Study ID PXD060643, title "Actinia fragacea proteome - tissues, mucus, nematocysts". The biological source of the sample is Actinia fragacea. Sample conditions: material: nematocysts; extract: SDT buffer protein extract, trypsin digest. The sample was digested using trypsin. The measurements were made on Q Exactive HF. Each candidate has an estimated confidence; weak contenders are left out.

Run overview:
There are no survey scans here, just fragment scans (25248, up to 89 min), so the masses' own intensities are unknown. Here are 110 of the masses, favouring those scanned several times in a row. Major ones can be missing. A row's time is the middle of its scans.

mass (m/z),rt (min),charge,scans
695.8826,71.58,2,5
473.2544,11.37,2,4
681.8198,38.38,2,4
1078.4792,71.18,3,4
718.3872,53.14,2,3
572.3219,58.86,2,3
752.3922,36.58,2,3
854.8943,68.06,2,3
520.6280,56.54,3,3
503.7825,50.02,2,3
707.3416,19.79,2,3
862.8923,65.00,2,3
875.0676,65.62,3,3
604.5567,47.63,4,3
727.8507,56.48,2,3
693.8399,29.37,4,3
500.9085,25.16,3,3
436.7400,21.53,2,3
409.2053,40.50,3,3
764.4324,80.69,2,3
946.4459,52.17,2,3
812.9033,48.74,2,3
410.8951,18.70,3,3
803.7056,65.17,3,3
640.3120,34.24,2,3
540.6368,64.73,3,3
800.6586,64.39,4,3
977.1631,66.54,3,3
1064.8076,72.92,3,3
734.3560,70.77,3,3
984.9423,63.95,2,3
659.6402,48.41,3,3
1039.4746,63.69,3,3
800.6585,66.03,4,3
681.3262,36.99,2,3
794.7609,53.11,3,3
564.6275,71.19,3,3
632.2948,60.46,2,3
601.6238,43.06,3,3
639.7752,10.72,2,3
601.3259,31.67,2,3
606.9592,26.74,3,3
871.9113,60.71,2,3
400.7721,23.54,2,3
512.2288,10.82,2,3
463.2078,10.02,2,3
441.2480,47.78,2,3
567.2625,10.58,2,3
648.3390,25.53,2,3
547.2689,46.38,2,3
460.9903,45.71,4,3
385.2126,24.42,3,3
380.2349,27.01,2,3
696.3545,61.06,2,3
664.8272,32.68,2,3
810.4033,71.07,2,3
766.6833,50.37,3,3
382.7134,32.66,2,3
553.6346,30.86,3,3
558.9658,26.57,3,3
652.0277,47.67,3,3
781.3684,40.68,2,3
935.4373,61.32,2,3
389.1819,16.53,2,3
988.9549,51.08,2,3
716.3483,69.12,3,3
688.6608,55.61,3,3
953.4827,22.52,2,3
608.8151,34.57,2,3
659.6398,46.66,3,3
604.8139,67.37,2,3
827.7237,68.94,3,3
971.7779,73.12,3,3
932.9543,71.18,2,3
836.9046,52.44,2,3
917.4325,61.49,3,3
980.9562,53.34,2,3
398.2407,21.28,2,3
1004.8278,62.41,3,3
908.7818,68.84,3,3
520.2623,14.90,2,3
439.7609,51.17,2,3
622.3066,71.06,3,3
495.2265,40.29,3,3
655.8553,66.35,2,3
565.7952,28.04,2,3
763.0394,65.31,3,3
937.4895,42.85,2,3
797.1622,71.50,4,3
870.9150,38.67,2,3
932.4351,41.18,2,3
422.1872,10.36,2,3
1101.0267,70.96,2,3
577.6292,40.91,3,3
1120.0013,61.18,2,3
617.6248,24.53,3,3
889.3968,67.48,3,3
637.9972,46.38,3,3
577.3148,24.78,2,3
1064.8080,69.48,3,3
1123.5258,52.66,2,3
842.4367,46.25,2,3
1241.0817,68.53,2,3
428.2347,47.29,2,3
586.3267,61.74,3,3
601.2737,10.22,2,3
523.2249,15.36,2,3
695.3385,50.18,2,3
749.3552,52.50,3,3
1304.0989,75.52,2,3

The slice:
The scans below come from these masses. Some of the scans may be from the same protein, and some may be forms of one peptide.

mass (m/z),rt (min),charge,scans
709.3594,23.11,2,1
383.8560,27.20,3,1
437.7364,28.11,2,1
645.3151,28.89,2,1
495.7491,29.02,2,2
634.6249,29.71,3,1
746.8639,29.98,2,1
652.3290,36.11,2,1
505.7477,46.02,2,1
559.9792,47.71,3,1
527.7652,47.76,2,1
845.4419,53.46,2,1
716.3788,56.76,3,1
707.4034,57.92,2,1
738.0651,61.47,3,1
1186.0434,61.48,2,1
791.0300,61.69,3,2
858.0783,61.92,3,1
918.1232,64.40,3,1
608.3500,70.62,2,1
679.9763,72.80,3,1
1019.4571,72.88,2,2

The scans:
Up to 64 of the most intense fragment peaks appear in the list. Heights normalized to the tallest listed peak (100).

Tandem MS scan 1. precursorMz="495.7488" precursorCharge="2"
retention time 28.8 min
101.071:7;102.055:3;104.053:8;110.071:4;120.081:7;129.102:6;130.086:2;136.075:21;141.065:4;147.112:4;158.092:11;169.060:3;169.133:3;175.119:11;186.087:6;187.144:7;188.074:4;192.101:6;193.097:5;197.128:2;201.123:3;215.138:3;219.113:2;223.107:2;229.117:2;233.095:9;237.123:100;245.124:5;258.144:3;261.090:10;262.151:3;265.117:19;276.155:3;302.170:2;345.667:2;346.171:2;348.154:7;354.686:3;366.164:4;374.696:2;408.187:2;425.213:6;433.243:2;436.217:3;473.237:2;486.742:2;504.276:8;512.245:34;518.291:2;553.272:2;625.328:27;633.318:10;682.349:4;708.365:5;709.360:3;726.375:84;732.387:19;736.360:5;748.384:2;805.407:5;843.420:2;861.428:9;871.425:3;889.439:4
Top candidate: NAGPFLDEK
Match probability: 0.90
Protein: Unconventional myosin-XVIIIa-like (LOC116286766, A0A6P8H9N8, Actinia tenebrosa)
Peak annotations: [(158.092, "a2"), (633.318, "y5-H2O"), (120.081, "imm F"), (186.087, "b2"), (129.102, "y1-H2O"), (805.407, "y7"), (147.112, "y1"), (276.155, "y2"), (102.055, "imm E"), (258.144, "y2-H2O"), (169.060, "b2-NH3"), (748.384, "y6"), (130.086, "y1-NH3"), (374.696, "y6^2"), (486.742, "precursor-H2O^2")]

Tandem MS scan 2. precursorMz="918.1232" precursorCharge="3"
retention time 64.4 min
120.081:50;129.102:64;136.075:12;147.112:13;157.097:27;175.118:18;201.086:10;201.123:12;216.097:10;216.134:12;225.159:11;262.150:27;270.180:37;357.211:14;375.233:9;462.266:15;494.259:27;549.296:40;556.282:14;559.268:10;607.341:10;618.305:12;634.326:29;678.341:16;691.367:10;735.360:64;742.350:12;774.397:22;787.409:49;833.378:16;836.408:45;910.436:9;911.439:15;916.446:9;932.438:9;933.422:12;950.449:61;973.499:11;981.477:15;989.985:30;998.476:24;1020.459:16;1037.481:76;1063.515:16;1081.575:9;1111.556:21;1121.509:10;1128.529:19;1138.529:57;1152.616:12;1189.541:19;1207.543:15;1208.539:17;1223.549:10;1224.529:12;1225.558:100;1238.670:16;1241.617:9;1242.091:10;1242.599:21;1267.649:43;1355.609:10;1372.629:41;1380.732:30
Top candidate: GVLSDSSKPPIADLFSTSNTGESSISR
Match probability: 0.99
Protein: Unconventional myosin-XVIIIa-like (LOC116286766, A0A6P8H9N8, Actinia tenebrosa)
Peak annotations: [(1225.558, "y12"), (1037.481, "y10"), (129.102, "a2"), (735.360, "y7"), (950.449, "y9"), (1138.529, "y11"), (120.081, "imm F"), (836.408, "y8"), (1267.649, "b13"), (1372.629, "y13"), (549.296, "y5"), (270.180, "b3"), (989.985, "y19^2"), (1380.732, "b14"), (634.326, "b13^2"), (157.097, "b2"), (494.259, "PPIAD internal"), (262.150, "y2"), (774.397, "b8"), (1242.599, "y24^2 iso1"), (175.118, "y1"), (1208.539, "y12-NH3"), (678.341, "y6"), (1020.459, "y10-NH3"), (1207.543, "y12-H2O"), (462.266, "y4"), (981.477, "y19-NH3^2"), (357.211, "b4"), (201.123, "LS internal"), (216.134, "SK internal"), (933.422, "y9-NH3"), (1152.616, "b12"), (216.097, "NT internal"), (607.341, "PPIADL internal"), (1242.091, "y24^2"), (559.268, "b6"), (1121.509, "y11-NH3"), (1355.609, "y13-NH3"), (1081.575, "b11"), (932.438, "y9-H2O"), (375.233, "y3")]
Apparently also in the isolation window: AYHEQLSVAEITNAC[+57.0215]FEPANQMVK, charge 3, m/z 917.43; its peaks: y1 147.112, b6 742.350, y7 787.409, y8 916.446, y9 1063.515, b10 1128.529, y10 1223.549, b11 1241.617

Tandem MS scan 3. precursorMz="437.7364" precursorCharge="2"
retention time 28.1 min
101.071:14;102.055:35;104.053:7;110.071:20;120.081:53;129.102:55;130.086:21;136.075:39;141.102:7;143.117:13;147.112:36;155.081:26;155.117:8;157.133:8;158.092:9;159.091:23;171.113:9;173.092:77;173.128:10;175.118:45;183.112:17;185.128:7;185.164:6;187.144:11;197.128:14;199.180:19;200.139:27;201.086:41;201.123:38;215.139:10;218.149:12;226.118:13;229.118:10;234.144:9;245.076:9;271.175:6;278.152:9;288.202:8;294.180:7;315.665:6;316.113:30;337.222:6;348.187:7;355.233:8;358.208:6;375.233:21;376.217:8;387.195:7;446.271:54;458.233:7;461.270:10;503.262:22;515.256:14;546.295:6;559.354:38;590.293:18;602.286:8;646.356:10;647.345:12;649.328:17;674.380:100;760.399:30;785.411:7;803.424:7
Top candidate: AEDLASLR
Match probability: 0.99
Protein: Unconventional myosin-XVIIIa-like (LOC116286766, A0A6P8H9N8, Actinia tenebrosa)
Peak annotations: [(674.380, "y6"), (173.092, "a2"), (446.271, "y4"), (175.118, "y1"), (201.086, "b2"), (559.354, "y5"), (102.055, "imm E"), (316.113, "b3"), (375.233, "y3"), (158.092, "y1-NH3"), (288.202, "y2"), (785.411, "y7-H2O"), (803.424, "y7"), (358.208, "y3-NH3"), (271.175, "y2-NH3")]

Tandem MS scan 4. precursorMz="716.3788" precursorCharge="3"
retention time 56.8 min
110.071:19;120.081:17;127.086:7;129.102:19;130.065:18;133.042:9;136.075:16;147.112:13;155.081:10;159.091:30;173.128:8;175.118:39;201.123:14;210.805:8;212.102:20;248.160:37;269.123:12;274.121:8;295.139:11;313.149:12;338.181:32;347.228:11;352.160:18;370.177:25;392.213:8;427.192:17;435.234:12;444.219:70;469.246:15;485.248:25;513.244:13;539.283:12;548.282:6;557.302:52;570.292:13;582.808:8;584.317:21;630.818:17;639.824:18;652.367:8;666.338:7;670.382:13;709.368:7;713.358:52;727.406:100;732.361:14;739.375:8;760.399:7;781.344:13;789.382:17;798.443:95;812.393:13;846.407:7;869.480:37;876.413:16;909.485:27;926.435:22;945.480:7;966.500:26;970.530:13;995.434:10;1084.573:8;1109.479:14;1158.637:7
Top candidate: TVHFVEPVGPNTAAGILPGDR
Match probability: 0.99
Protein: Unconventional myosin-XVIIIa-like (LOC116286766, A0A6P8H9N8, Actinia tenebrosa)
Peak annotations: [(727.406, "y7"), (798.443, "y8"), (444.219, "y4"), (713.358, "b6"), (557.302, "y5"), (175.118, "y1"), (869.480, "y9"), (338.181, "b3"), (909.485, "b8"), (966.500, "b9"), (485.248, "b4"), (584.317, "b5"), (212.102, "PN internal"), (110.071, "imm H"), (639.824, "b12^2"), (120.081, "imm F"), (630.818, "b12-H2O^2"), (427.192, "y4-NH3"), (201.123, "b2"), (670.382, "y6"), (970.530, "y10"), (513.244, "HFVE internal"), (313.149, "PNT internal"), (269.123, "GPN internal"), (295.139, "PNT-H2O internal"), (155.081, "GP internal"), (1084.573, "y11"), (739.375, "b15^2"), (173.128, "a2"), (666.338, "b13-H2O^2"), (127.086, "GP-CO internal"), (709.368, "y15-NH3^2")]

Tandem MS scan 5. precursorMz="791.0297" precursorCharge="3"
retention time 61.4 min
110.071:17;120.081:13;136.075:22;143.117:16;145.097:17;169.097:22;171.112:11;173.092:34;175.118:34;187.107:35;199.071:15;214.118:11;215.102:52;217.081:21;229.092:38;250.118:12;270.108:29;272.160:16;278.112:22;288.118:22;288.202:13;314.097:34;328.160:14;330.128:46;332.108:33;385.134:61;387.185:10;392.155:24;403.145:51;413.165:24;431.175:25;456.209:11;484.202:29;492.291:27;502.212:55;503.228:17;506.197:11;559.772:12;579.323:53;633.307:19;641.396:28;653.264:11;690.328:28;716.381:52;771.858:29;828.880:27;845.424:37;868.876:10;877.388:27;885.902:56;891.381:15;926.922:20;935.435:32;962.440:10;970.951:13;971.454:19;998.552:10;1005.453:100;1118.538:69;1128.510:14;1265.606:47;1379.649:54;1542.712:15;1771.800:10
Top candidate: VDDTAVNNYNFLC[+57.0215]EHSGFIR
Match probability: 0.99
Protein: Vitelline membrane outer layer protein 1 homolog (LOC116292777, A0A6P8HLZ2, Actinia tenebrosa)
Peak annotations: [(1005.453, "y8"), (1118.538, "y9"), (885.902, "y14^2"), (502.212, "b5"), (1379.649, "y11"), (579.323, "y5"), (716.381, "y6"), (215.102, "b2"), (403.145, "DDTA internal"), (1265.606, "y10"), (330.128, "b3"), (229.092, "NN internal"), (845.424, "y7"), (187.107, "a2"), (314.097, "DDT-H2O internal"), (175.118, "y1"), (173.092, "TA internal"), (332.108, "DDT internal"), (935.435, "y15^2"), (771.858, "y12^2"), (484.202, "b5-H2O"), (270.108, "DTA-H2O internal"), (690.328, "y11^2"), (877.388, "y14-NH3^2"), (828.880, "y13^2"), (492.291, "y4"), (431.175, "b4"), (392.155, "NNY internal"), (413.165, "b4-H2O"), (136.075, "imm Y"), (288.118, "DTA internal"), (278.112, "NY internal"), (217.081, "DT internal"), (926.922, "y15-NH3^2"), (971.454, "y16^2 iso1"), (633.307, "y10^2"), (145.097, "TA-CO internal"), (503.228, "y8^2"), (110.071, "imm H"), (272.160, "TAV internal"), (143.117, "AV-CO internal"), (199.071, "DT-H2O internal"), (1542.712, "y12"), (328.160, "VNN internal"), (120.081, "imm F"), (288.202, "y2"), (970.951, "y16^2"), (250.118, "NY-CO internal"), (559.772, "y9^2"), (171.112, "AV internal"), (506.197, "NNYN internal"), (214.118, "VN internal"), (962.440, "y16-NH3^2"), (387.185, "DTAV internal")]

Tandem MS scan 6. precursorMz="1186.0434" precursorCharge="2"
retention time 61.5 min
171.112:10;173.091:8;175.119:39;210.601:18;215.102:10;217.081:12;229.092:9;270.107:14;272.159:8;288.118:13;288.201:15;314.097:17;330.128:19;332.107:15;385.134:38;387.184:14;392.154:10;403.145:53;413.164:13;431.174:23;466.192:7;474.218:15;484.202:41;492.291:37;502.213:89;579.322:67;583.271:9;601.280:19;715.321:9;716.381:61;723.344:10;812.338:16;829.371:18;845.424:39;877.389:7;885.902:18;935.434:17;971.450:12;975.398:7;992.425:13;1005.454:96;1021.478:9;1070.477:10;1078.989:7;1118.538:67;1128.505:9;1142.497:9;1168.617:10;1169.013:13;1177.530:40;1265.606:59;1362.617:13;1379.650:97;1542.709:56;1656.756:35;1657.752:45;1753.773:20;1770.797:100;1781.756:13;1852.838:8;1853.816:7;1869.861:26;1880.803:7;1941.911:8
The same neutral mass as scan 5, at another charge and at about the same time. Recurring here: that scan's y7, y8, y9, y10, y11, y12, y14^2 and y15^2.
Top candidate: VDDTAVNNYNFLC[+57.0215]EHSGFIR
Match probability: 0.99
Protein: Vitelline membrane outer layer protein 1 homolog (LOC116292777, A0A6P8HLZ2, Actinia tenebrosa)
Peak annotations: [(1770.797, "y14"), (1379.650, "y11"), (1005.454, "y8"), (502.213, "b5"), (579.322, "y5"), (1118.538, "y9"), (716.381, "y6"), (1265.606, "y10"), (1542.709, "y12"), (403.145, "DDTA internal"), (1657.752, "y13 iso1"), (484.202, "b5-H2O"), (1177.530, "precursor-NH3^2"), (845.424, "y7"), (175.119, "y1"), (492.291, "y4"), (1656.756, "y13"), (1869.861, "y15"), (431.174, "b4"), (1753.773, "y14-NH3"), (601.280, "b6"), (330.128, "b3"), (829.371, "b8"), (885.902, "y14^2"), (935.434, "y15^2"), (314.097, "DDT-H2O internal"), (812.338, "b8-NH3"), (474.218, "a5"), (288.201, "y2"), (332.107, "DDT internal"), (387.184, "DTAV internal"), (270.107, "DTA-H2O internal"), (413.164, "b4-H2O"), (1362.617, "y11-NH3"), (288.118, "DTA internal"), (992.425, "b9"), (217.081, "DT internal"), (171.112, "AV internal"), (1070.477, "y18-NH3^2"), (392.154, "NNY internal"), (215.102, "b2"), (229.092, "NN internal"), (715.321, "b7"), (583.271, "b6-H2O"), (1021.478, "y17^2"), (272.159, "TAV internal"), (1852.838, "y15-NH3"), (173.091, "TA internal"), (975.398, "b9-NH3"), (1078.989, "y18^2"), (877.389, "y14-NH3^2")]

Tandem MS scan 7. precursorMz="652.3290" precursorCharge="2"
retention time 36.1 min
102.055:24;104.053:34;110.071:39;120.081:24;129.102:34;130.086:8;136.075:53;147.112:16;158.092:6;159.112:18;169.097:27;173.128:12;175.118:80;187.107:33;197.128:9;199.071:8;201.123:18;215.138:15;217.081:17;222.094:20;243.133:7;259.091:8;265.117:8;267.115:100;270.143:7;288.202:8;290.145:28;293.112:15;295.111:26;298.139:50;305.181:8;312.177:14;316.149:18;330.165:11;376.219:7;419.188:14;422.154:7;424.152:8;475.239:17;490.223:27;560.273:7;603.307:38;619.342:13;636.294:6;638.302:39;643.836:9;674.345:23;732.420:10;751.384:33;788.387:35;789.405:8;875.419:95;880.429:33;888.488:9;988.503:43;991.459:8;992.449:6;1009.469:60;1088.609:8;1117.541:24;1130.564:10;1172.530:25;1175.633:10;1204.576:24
Top candidate: VSELSNALAEDR
Match probability: 0.99
Protein: Unconventional myosin-XVIIIa-like (LOC116286766, A0A6P8H9N8, Actinia tenebrosa)
Peak annotations: [(875.419, "y8"), (175.118, "y1"), (298.139, "b3-H2O"), (988.503, "y9"), (603.307, "y5"), (788.387, "y7"), (187.107, "b2"), (290.145, "y2"), (490.223, "y4"), (169.097, "b2-H2O"), (1204.576, "y11"), (102.055, "imm E"), (1117.541, "y10"), (674.345, "y6"), (316.149, "b3"), (159.112, "a2"), (419.188, "y3"), (330.165, "SEL internal"), (158.092, "y1-NH3")]
Apparently also in the isolation window: MYEELYYHR, charge 2, m/z 652.29; its peaks: b2 295.111, y2 312.177, b3 424.152, y3 475.239, y4 638.302, y5 751.384, y6 880.429, y7 1009.469, y8 1172.530

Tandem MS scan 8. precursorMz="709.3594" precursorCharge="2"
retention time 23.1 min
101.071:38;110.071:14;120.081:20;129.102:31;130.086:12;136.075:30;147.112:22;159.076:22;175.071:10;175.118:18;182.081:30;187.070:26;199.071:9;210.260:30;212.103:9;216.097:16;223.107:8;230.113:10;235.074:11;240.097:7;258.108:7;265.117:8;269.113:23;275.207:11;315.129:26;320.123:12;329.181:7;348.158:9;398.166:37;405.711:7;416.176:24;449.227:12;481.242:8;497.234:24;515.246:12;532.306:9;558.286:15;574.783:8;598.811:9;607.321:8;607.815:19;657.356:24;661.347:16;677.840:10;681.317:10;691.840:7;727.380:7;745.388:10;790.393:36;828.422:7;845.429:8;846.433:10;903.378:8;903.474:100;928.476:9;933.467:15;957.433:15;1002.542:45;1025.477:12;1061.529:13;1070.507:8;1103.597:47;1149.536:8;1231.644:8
Top candidate: DAQTVIEEQEKK
Match probability: 0.99
Protein: Unconventional myosin-XVIIIa-like (LOC116286766, A0A6P8H9N8, Actinia tenebrosa)
Peak annotations: [(903.474, "y7"), (1103.597, "y9"), (1002.542, "y8"), (101.071, "imm Q"), (398.166, "b4-H2O"), (790.393, "y6"), (129.102, "y1-H2O"), (315.129, "b3"), (187.070, "b2"), (416.176, "b4"), (497.234, "b5-H2O"), (147.112, "y1"), (159.076, "a2"), (607.815, "y10-NH3^2"), (661.347, "y5"), (130.086, "y1-NH3"), (515.246, "b5"), (275.207, "y2"), (230.113, "QT internal"), (212.103, "QT-H2O internal"), (532.306, "y4"), (1231.644, "y10"), (607.321, "y10-H2O^2"), (258.108, "EQ internal"), (329.181, "QTV internal"), (240.097, "EQ-H2O internal")]

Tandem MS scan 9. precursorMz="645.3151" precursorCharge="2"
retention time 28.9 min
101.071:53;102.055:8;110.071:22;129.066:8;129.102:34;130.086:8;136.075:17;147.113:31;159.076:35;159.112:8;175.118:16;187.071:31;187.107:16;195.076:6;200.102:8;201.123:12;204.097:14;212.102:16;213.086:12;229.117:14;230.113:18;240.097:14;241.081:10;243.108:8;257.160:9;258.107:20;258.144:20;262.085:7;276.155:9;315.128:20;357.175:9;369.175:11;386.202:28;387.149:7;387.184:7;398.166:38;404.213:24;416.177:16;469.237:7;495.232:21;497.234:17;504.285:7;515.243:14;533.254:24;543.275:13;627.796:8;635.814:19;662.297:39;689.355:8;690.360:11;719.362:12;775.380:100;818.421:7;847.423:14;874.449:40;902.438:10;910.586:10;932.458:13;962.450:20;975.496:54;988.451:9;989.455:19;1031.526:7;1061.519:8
Relative to scan 8, this peptide measures about 128.09 Da lighter. Shared peaks include that scan's b2, b3, b4, b5 and y1. Moved by the same mass: scan 8's y4 to 404.213 (y3 here), y5 to 533.254 (y4 here), y6 to 662.297 (y5 here), y7 to 775.380 (y6 here), y8 to 874.449 (y7 here).
Top candidate: DAQTVIEEQEK
Match probability: 0.99
Protein: Unconventional myosin-XVIIIa-like (LOC116286766, A0A6P8H9N8, Actinia tenebrosa)
Peak annotations: [(775.380, "y6"), (975.496, "y8"), (101.071, "imm Q"), (874.449, "y7"), (662.297, "y5"), (398.166, "b4-H2O"), (159.076, "a2"), (129.102, "y1-H2O"), (187.071, "b2"), (147.113, "y1"), (386.202, "y3-H2O"), (404.213, "y3"), (533.254, "y4"), (258.107, "EQ internal"), (315.128, "b3"), (258.144, "y2-H2O"), (230.113, "QT internal"), (497.234, "b5-H2O"), (212.102, "QT-H2O internal"), (416.177, "b4"), (515.243, "b5"), (240.097, "EQ-H2O internal"), (543.275, "y9-H2O^2"), (201.123, "TV internal"), (276.155, "y2"), (130.086, "y1-NH3"), (102.055, "imm E"), (200.102, "AQ internal"), (387.149, "EEQ internal"), (387.184, "y3-NH3")]

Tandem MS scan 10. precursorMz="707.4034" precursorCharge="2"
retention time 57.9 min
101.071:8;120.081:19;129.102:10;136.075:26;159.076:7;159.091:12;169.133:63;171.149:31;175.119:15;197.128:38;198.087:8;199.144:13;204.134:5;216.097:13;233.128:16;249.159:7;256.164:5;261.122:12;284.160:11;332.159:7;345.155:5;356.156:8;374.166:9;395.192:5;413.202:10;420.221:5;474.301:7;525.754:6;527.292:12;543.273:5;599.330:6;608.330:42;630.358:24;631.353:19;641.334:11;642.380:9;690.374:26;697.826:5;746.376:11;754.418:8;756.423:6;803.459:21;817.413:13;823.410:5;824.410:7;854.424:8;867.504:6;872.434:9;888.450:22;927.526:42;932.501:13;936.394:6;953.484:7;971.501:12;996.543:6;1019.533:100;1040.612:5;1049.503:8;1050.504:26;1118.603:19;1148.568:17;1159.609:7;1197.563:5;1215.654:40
Top candidate: VVPVSELSELSVR
Match probability: 0.99
Protein: Unconventional myosin-XVIIIa-like (LOC116286766, A0A6P8H9N8, Actinia tenebrosa)
Peak annotations: [(1019.533, "y9"), (608.330, "y11^2"), (1215.654, "y11"), (171.149, "a2"), (690.374, "y6"), (803.459, "y7"), (1118.603, "y10"), (175.119, "y1"), (199.144, "b2"), (932.501, "y8"), (284.160, "PVS internal"), (413.202, "PVSE internal"), (474.301, "y4"), (599.330, "y11-H2O^2")]
Apparently also in the isolation window: KGEDLLESVPYAADTIQNR, charge 3, m/z 707.03; its peaks: b5 543.273, y5 631.353, y6 746.376, y7 817.413, b8 872.434, y8 888.450, b9 971.501, y10 1148.568

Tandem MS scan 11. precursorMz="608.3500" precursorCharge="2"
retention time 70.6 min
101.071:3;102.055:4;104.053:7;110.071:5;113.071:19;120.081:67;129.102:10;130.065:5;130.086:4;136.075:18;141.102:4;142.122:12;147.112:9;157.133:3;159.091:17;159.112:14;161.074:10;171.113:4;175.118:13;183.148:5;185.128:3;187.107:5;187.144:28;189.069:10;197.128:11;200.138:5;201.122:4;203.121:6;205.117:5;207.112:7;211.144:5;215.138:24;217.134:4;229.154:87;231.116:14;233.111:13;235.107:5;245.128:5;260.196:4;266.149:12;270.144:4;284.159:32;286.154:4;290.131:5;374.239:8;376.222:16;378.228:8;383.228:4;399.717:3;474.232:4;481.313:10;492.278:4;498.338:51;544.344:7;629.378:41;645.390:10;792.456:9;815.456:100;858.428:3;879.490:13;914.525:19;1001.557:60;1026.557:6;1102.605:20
Top candidate: ITSVWMPLIR
Match probability: 0.99
Protein: Mitochondrial Rho GTPase (LOC116303412, A0A6P8IPL1, Actinia tenebrosa)
Peak annotations: [(815.456, "y6"), (1001.557, "y8"), (498.338, "y4"), (629.378, "y5"), (284.159, "b3-H2O"), (187.144, "a2"), (215.138, "b2"), (1102.605, "y9"), (914.525, "y7"), (159.091, "imm W"), (159.112, "SV-CO internal"), (175.118, "y1"), (197.128, "b2-H2O"), (481.313, "y4-NH3"), (104.053, "imm M"), (183.148, "PL-CO internal"), (211.144, "PL internal"), (187.107, "SV internal"), (383.228, "b4-H2O"), (492.278, "y8-H2O^2"), (286.154, "VW internal"), (474.232, "TSVW internal"), (399.717, "y6-NH3^2")]
Apparently also in the isolation window: GMFSFTGLNLK, charge 2, m/z 607.82; its peaks: y1 147.112, b2 189.069, y2 260.196, y3 374.239, y5 544.344, y6 645.390, y7 792.456, y8 879.490, y9 1026.557

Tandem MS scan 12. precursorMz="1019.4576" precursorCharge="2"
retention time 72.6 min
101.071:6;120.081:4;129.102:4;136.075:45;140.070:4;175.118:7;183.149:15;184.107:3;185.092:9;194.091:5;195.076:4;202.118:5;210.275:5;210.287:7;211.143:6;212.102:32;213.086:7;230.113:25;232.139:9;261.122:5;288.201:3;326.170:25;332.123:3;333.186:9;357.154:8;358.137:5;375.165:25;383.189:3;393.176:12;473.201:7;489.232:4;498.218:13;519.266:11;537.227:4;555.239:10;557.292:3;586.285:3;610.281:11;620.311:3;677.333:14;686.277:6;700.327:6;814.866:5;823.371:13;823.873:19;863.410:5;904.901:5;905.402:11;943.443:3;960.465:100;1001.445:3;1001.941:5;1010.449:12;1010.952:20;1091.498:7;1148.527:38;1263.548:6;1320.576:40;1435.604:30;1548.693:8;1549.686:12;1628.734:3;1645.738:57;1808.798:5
Top candidate: no confident match

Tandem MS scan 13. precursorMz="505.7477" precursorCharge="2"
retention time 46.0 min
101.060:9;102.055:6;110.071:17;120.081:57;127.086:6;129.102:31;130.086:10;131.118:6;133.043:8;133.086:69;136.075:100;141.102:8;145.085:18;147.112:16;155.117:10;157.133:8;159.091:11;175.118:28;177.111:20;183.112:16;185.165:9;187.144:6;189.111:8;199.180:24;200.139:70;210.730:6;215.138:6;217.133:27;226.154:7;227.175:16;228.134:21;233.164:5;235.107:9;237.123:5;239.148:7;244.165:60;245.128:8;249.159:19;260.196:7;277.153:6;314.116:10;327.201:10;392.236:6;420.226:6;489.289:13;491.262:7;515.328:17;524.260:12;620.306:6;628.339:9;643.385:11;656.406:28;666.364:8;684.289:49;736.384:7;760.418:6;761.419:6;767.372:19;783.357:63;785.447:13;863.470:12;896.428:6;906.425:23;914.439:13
Top candidate: NLVC[+57.0215]WYR
Match probability: 0.99
Protein: Uncharacterized protein CG3556-like (LOC116294069, A0A6P8HXR4, Actinia tenebrosa)
Peak annotations: [(136.075, "imm Y"), (200.139, "a2"), (783.357, "y5"), (684.289, "y4"), (175.118, "y1"), (228.134, "b2"), (524.260, "y3"), (159.091, "imm W"), (327.201, "b3"), (133.043, "imm C(cam)")]

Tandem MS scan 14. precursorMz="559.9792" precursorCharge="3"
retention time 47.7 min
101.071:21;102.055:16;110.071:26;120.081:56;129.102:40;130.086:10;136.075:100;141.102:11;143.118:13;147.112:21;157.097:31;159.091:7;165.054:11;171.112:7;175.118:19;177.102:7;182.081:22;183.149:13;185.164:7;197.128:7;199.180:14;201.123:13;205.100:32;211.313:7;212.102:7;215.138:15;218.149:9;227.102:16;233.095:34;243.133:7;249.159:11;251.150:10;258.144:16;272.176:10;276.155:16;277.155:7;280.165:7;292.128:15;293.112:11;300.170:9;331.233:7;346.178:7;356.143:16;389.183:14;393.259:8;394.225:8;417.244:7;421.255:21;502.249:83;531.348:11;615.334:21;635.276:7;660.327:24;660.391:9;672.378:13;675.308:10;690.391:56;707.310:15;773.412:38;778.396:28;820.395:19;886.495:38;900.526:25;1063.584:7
Top candidate: AVLHPTAPLYLPEEK
Match probability: 0.99
Protein: Mitochondrial Rho GTPase (LOC116303412, A0A6P8IPL1, Actinia tenebrosa)
Peak annotations: [(136.075, "imm Y"), (502.249, "y4"), (690.391, "b7"), (129.102, "y1-H2O"), (778.396, "y6"), (110.071, "imm H"), (900.526, "b9"), (615.334, "y5"), (421.255, "b4"), (147.112, "y1"), (258.144, "y2-H2O"), (276.155, "y2"), (356.143, "PEE internal"), (102.055, "imm E"), (672.378, "b7-H2O"), (143.118, "a2"), (130.086, "y1-NH3"), (394.225, "b8^2"), (393.259, "a4"), (1063.584, "b10"), (171.112, "b2")]

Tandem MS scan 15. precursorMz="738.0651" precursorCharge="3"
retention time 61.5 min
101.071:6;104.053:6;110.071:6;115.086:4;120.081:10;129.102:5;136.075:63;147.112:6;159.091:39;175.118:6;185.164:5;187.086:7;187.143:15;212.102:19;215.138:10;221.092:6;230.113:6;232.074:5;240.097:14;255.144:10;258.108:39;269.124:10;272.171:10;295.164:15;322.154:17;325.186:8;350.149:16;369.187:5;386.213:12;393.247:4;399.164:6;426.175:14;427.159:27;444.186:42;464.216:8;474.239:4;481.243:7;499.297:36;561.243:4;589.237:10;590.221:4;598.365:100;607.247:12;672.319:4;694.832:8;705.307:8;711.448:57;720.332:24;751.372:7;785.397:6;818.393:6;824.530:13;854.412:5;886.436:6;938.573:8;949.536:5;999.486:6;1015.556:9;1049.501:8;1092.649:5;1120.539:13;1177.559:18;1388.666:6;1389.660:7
Top candidate: YGSNLIHTYAGPNLIVINPR
Match probability: 0.99
Protein: Unconventional myosin-XVIIIa-like (LOC116286766, A0A6P8H9N8, Actinia tenebrosa)
Peak annotations: [(598.365, "y5"), (136.075, "imm Y"), (711.448, "y6"), (499.297, "y4"), (212.102, "PN internal"), (1177.559, "b11"), (824.530, "y7"), (1120.539, "b10"), (386.213, "y3"), (272.171, "y2"), (255.144, "y2-NH3"), (269.124, "GPN internal"), (694.832, "b13^2"), (325.186, "PNL internal"), (938.573, "y8"), (1049.501, "b9"), (751.372, "b14^2"), (1389.660, "b13 iso1"), (175.118, "y1"), (110.071, "imm H"), (785.397, "b7"), (221.092, "b2"), (886.436, "b8"), (1388.666, "b13"), (369.187, "y3-NH3"), (1092.649, "y10")]

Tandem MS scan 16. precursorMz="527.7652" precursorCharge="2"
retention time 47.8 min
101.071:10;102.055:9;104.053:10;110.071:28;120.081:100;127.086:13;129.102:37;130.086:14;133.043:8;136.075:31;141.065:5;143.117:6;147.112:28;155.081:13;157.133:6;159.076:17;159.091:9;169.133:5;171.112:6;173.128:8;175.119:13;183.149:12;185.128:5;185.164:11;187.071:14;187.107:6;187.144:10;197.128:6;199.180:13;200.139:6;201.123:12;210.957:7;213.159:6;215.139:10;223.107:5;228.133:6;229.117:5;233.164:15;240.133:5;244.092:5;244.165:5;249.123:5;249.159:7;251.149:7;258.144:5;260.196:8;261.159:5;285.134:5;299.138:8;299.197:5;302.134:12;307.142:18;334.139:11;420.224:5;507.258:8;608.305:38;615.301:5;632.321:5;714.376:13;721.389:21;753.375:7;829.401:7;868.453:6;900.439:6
Top candidate: DAFITSLC[+57.0215]K
Match probability: 0.99
Protein: Protein MON2 homolog (LOC116305458, A0A6P8IVB2, Actinia tenebrosa)
Peak annotations: [(120.081, "imm F"), (608.305, "y5"), (129.102, "y1-H2O"), (147.112, "y1"), (721.389, "y6"), (307.142, "y2"), (159.076, "a2"), (130.086, "y1-NH3"), (187.071, "b2"), (334.139, "b3"), (507.258, "y4"), (133.043, "imm C(cam)"), (868.453, "y7"), (420.224, "y3")]

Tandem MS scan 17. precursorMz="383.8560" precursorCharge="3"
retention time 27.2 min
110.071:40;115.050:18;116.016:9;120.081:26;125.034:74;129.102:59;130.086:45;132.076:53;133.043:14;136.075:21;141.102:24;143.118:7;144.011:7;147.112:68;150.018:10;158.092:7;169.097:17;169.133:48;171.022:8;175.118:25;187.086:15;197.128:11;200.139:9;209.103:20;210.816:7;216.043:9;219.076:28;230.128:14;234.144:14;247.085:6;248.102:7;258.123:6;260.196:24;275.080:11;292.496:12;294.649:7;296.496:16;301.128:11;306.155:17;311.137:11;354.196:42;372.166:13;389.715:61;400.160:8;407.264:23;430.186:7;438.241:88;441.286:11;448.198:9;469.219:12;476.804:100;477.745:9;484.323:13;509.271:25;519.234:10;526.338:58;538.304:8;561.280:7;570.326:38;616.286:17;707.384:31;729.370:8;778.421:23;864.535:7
Top candidate: NC[+57.0215]PAHYFLK
Match probability: 0.99
Protein: Vitelline membrane outer layer protein 1 homolog (LOC116292777, A0A6P8HLZ2, Actinia tenebrosa)
Peak annotations: [(438.241, "y7^2"), (147.112, "y1"), (389.715, "y6^2"), (129.102, "y1-H2O"), (130.086, "y1-NH3"), (354.196, "y5^2"), (110.071, "imm H"), (570.326, "y4"), (707.384, "y5"), (120.081, "imm F"), (260.196, "y2"), (778.421, "y6"), (407.264, "y3"), (136.075, "imm Y"), (616.286, "PAHYF internal"), (306.155, "PAH internal"), (133.043, "imm C(cam)"), (372.166, "AHY internal"), (469.219, "PAHY internal"), (292.496, "y7^3"), (275.080, "b2"), (519.234, "AHYF internal"), (448.198, "HYF internal"), (729.370, "PAHYFL internal"), (561.280, "HYFL internal"), (247.085, "a2")]

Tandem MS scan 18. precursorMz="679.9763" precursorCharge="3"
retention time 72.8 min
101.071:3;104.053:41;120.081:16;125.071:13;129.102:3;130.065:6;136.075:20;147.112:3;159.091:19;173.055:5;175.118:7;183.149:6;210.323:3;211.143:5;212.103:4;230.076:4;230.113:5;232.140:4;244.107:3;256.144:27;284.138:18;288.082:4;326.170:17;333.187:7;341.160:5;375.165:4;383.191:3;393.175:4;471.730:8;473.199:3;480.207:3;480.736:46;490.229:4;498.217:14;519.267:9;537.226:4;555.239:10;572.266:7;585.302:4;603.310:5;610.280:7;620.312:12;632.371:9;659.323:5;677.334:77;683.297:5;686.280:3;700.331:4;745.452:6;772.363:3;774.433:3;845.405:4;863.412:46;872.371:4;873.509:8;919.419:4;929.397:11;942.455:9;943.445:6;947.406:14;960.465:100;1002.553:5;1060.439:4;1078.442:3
Top candidate: unidentified

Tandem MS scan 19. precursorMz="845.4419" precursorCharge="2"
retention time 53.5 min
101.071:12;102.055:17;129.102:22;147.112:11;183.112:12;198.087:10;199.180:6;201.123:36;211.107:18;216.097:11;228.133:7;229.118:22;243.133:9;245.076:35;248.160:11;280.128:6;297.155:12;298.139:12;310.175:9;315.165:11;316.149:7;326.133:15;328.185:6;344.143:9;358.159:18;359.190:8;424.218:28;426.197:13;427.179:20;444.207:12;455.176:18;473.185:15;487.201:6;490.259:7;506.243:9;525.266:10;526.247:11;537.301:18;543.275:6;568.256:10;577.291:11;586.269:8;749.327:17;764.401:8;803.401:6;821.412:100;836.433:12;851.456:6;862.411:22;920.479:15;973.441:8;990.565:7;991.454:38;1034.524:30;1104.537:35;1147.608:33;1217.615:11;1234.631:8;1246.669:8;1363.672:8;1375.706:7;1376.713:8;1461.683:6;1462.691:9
Top candidate: QSVEVINVPFSGGQTK
Match probability: 0.99
Protein: Arginase (LOC116306360, A0A6P8IYM1, Actinia tenebrosa)
Peak annotations: [(821.412, "y8"), (201.123, "VE-CO internal"), (1147.608, "y11"), (1034.524, "y10"), (229.118, "VE internal"), (129.102, "y1-H2O"), (427.179, "b4-NH3"), (211.107, "VE-H2O internal"), (102.055, "imm E"), (920.479, "y9"), (426.197, "b4-H2O"), (297.155, "b3-H2O"), (101.071, "a1"), (444.207, "b4"), (298.139, "b3-NH3"), (836.433, "precursor-H2O^2"), (315.165, "b3"), (248.160, "y2"), (526.247, "b5-NH3"), (147.112, "y1"), (577.291, "y6"), (216.097, "b2"), (198.087, "b2-H2O"), (525.266, "b5-H2O"), (310.175, "VEV-H2O internal"), (1246.669, "y12"), (1376.713, "y13 iso1"), (359.190, "y3-NH3"), (228.133, "IN internal"), (316.149, "SVE internal"), (490.259, "y5"), (1375.706, "y13"), (803.401, "y8-H2O"), (328.185, "VEV internal"), (851.456, "b8-H2O"), (543.275, "b5")]

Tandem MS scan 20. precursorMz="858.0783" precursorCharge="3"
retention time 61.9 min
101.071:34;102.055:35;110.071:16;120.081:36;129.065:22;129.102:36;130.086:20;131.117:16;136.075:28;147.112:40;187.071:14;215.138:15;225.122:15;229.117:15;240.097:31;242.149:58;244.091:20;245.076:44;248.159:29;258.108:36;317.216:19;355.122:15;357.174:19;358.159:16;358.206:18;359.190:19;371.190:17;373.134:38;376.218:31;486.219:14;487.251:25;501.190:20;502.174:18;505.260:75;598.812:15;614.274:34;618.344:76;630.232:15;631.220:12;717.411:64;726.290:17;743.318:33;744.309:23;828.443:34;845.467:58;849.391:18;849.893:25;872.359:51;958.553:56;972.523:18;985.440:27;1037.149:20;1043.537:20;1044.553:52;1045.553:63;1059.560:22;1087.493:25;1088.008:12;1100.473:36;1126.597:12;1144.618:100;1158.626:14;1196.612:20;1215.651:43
Top candidate: IQDQEEELDEQAGEIQVLEQTK
Match probability: 0.99
Protein: Unconventional myosin-XVIIIa-like (LOC116286766, A0A6P8H9N8, Actinia tenebrosa)
Peak annotations: [(1144.618, "y10"), (618.344, "y5"), (505.260, "y4"), (717.411, "y6"), (242.149, "b2"), (845.467, "y7"), (958.553, "y8"), (872.359, "b7"), (245.076, "DE internal"), (1215.651, "y11"), (147.112, "y1"), (373.134, "DQE internal"), (258.108, "QE internal"), (129.102, "y1-H2O"), (1100.473, "b9"), (102.055, "imm E"), (614.274, "b5"), (101.071, "imm Q"), (828.443, "y7-NH3"), (743.318, "b6"), (240.097, "QE-H2O internal"), (376.218, "y3"), (248.159, "y2"), (985.440, "b8"), (487.251, "y4-H2O"), (129.065, "AG internal"), (501.190, "QDQE internal"), (130.086, "y1-NH3"), (244.091, "QD internal"), (359.190, "y3-NH3"), (357.174, "b3"), (502.174, "DQEE internal"), (358.206, "y3-H2O"), (371.190, "EIQ internal"), (726.290, "b6-NH3"), (358.159, "ELD internal"), (229.117, "LD internal"), (225.122, "b2-NH3"), (355.122, "DQE-H2O internal"), (486.219, "LDEQ internal"), (187.071, "GE internal"), (1126.597, "y10-H2O")]

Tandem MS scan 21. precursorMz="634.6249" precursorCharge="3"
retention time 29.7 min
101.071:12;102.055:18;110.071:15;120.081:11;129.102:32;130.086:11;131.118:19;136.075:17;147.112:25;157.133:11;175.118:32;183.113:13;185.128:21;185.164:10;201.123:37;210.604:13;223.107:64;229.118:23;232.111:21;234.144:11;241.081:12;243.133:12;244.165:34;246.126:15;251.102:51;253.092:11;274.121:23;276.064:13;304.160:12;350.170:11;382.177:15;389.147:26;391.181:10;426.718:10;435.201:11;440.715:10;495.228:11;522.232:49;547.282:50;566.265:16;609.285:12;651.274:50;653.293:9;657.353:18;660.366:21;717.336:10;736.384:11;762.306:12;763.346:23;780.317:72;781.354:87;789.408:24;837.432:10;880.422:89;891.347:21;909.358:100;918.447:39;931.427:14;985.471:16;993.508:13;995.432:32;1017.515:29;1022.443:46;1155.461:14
Top candidate: ATANHASQVLEEESMER
Match probability: 0.99
Protein: Unconventional myosin-XVIIIa-like (LOC116286766, A0A6P8H9N8, Actinia tenebrosa)
Peak annotations: [(909.358, "y7"), (880.422, "b9"), (781.354, "b8"), (780.317, "y6"), (651.274, "y5"), (522.232, "y4"), (1022.443, "y8"), (175.118, "y1"), (763.346, "b8-H2O"), (891.347, "y7-H2O"), (102.055, "imm E"), (566.265, "b6"), (110.071, "imm H"), (382.177, "b8-H2O^2"), (993.508, "b10"), (101.071, "imm Q"), (762.306, "y6-H2O"), (304.160, "y2"), (243.133, "LE internal"), (495.228, "b5"), (435.201, "y3"), (440.715, "b9^2"), (391.181, "b8^2"), (653.293, "b7")]

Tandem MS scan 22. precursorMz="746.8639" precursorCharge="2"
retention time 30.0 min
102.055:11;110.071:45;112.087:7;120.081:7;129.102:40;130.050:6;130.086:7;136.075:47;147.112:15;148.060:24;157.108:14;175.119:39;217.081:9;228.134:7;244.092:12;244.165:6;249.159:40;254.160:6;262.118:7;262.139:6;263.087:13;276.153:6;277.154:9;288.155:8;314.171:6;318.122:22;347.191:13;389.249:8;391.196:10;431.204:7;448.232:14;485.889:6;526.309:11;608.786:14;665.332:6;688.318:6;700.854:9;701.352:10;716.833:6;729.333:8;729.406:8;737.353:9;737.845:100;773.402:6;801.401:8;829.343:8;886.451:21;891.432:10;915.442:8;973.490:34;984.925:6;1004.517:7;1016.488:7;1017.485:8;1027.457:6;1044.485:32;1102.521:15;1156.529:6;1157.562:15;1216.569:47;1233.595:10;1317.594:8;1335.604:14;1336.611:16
Top candidate: YLNESSC[+57.0215]LHTLR
Match probability: 0.99
Protein: Unconventional myosin-XVIIIa-like (LOC116286766, A0A6P8H9N8, Actinia tenebrosa)
Peak annotations: [(737.845, "precursor-H2O^2"), (1216.569, "y10"), (136.075, "imm Y"), (110.071, "imm H"), (249.159, "a2"), (175.119, "y1"), (973.490, "y8"), (886.451, "y7"), (1102.521, "y9"), (608.786, "y10^2"), (157.108, "y1-H2O"), (244.092, "NE internal"), (102.055, "imm E"), (526.309, "y4"), (391.196, "b3"), (277.154, "b2"), (217.081, "ES internal"), (389.249, "y3"), (112.087, "imm R-NH3"), (228.134, "LN internal"), (665.332, "y11^2")]
Apparently also in the isolation window: RGC[+57.0215]NISINEIC[+57.0215]R, charge 2, m/z 746.36; its peaks: y3 448.232, b6 688.318, b7 801.401, y7 891.432, b8 915.442, y8 1004.517, b9 1044.485, b10 1157.562, b11 1317.594, y11 1335.604

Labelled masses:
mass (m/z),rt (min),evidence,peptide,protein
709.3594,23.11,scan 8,DAQTVIEEQEKK,Unconventional myosin-XVIIIa-like (A0A6P8H9N8)
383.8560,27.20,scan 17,NC[+57.0215]PAHYFLK,Vitelline membrane outer layer protein 1 homolog (A0A6P8HLZ2)
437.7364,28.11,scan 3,AEDLASLR,Unconventional myosin-XVIIIa-like (A0A6P8H9N8)
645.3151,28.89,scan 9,DAQTVIEEQEK,Unconventional myosin-XVIIIa-like (A0A6P8H9N8)
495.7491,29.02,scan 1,NAGPFLDEK,Unconventional myosin-XVIIIa-like (A0A6P8H9N8)
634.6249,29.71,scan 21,ATANHASQVLEEESMER,Unconventional myosin-XVIIIa-like (A0A6P8H9N8)
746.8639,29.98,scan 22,YLNESSC[+57.0215]LHTLR,Unconventional myosin-XVIIIa-like (A0A6P8H9N8)
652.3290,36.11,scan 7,VSELSNALAEDR,Unconventional myosin-XVIIIa-like (A0A6P8H9N8)
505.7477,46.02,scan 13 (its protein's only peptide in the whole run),NLVC[+57.0215]WYR,Uncharacterized protein CG3556-like (A0A6P8HXR4) (rests on one peptide)
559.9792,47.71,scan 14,AVLHPTAPLYLPEEK,Mitochondrial Rho GTPase (A0A6P8IPL1)
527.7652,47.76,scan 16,DAFITSLC[+57.0215]K,Protein MON2 homolog (A0A6P8IVB2)
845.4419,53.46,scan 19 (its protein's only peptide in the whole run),QSVEVINVPFSGGQTK,Arginase (A0A6P8IYM1) (rests on one peptide)
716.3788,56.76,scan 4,TVHFVEPVGPNTAAGILPGDR,Unconventional myosin-XVIIIa-like (A0A6P8H9N8)
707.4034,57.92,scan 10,VVPVSELSELSVR,Unconventional myosin-XVIIIa-like (A0A6P8H9N8)
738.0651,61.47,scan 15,YGSNLIHTYAGPNLIVINPR,Unconventional myosin-XVIIIa-like (A0A6P8H9N8)
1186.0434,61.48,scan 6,VDDTAVNNYNFLC[+57.0215]EHSGFIR,Vitelline membrane outer layer protein 1 homolog (A0A6P8HLZ2)
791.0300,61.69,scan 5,VDDTAVNNYNFLC[+57.0215]EHSGFIR,Vitelline membrane outer layer protein 1 homolog (A0A6P8HLZ2)
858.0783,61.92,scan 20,IQDQEEELDEQAGEIQVLEQTK,Unconventional myosin-XVIIIa-like (A0A6P8H9N8)
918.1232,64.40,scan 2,GVLSDSSKPPIADLFSTSNTGESSISR,Unconventional myosin-XVIIIa-like (A0A6P8H9N8)
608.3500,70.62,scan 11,ITSVWMPLIR,Mitochondrial Rho GTPase (A0A6P8IPL1)
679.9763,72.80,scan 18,unassigned,-
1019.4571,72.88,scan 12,unassigned,-

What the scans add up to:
- Scans 1, 2, 3, 4, 7, 8, 9, 10, 15, 20, 21 and 22: 12 peptides of Unconventional myosin-XVIIIa-like (LOC116286766, A0A6P8H9N8, Actinia tenebrosa). These scans cover residues 376-396, 428-440, 549-568, 571-590, 1102-1128, 1244-1252, 1397-1425, 1675-1696 and 1791-1802 of its 2206 residues.
- Scans 5, 6 and 17: 2 peptides of Vitelline membrane outer layer protein 1 homolog (LOC116292777, A0A6P8HLZ2, Actinia tenebrosa). These scans cover residues 64-72 and 85-104 of its 170 residues.
- Scans 11 and 14: 2 peptides of Mitochondrial Rho GTPase (LOC116303412, A0A6P8IPL1, Actinia tenebrosa). These scans cover residues 94-103 and 167-181 of its 660 residues.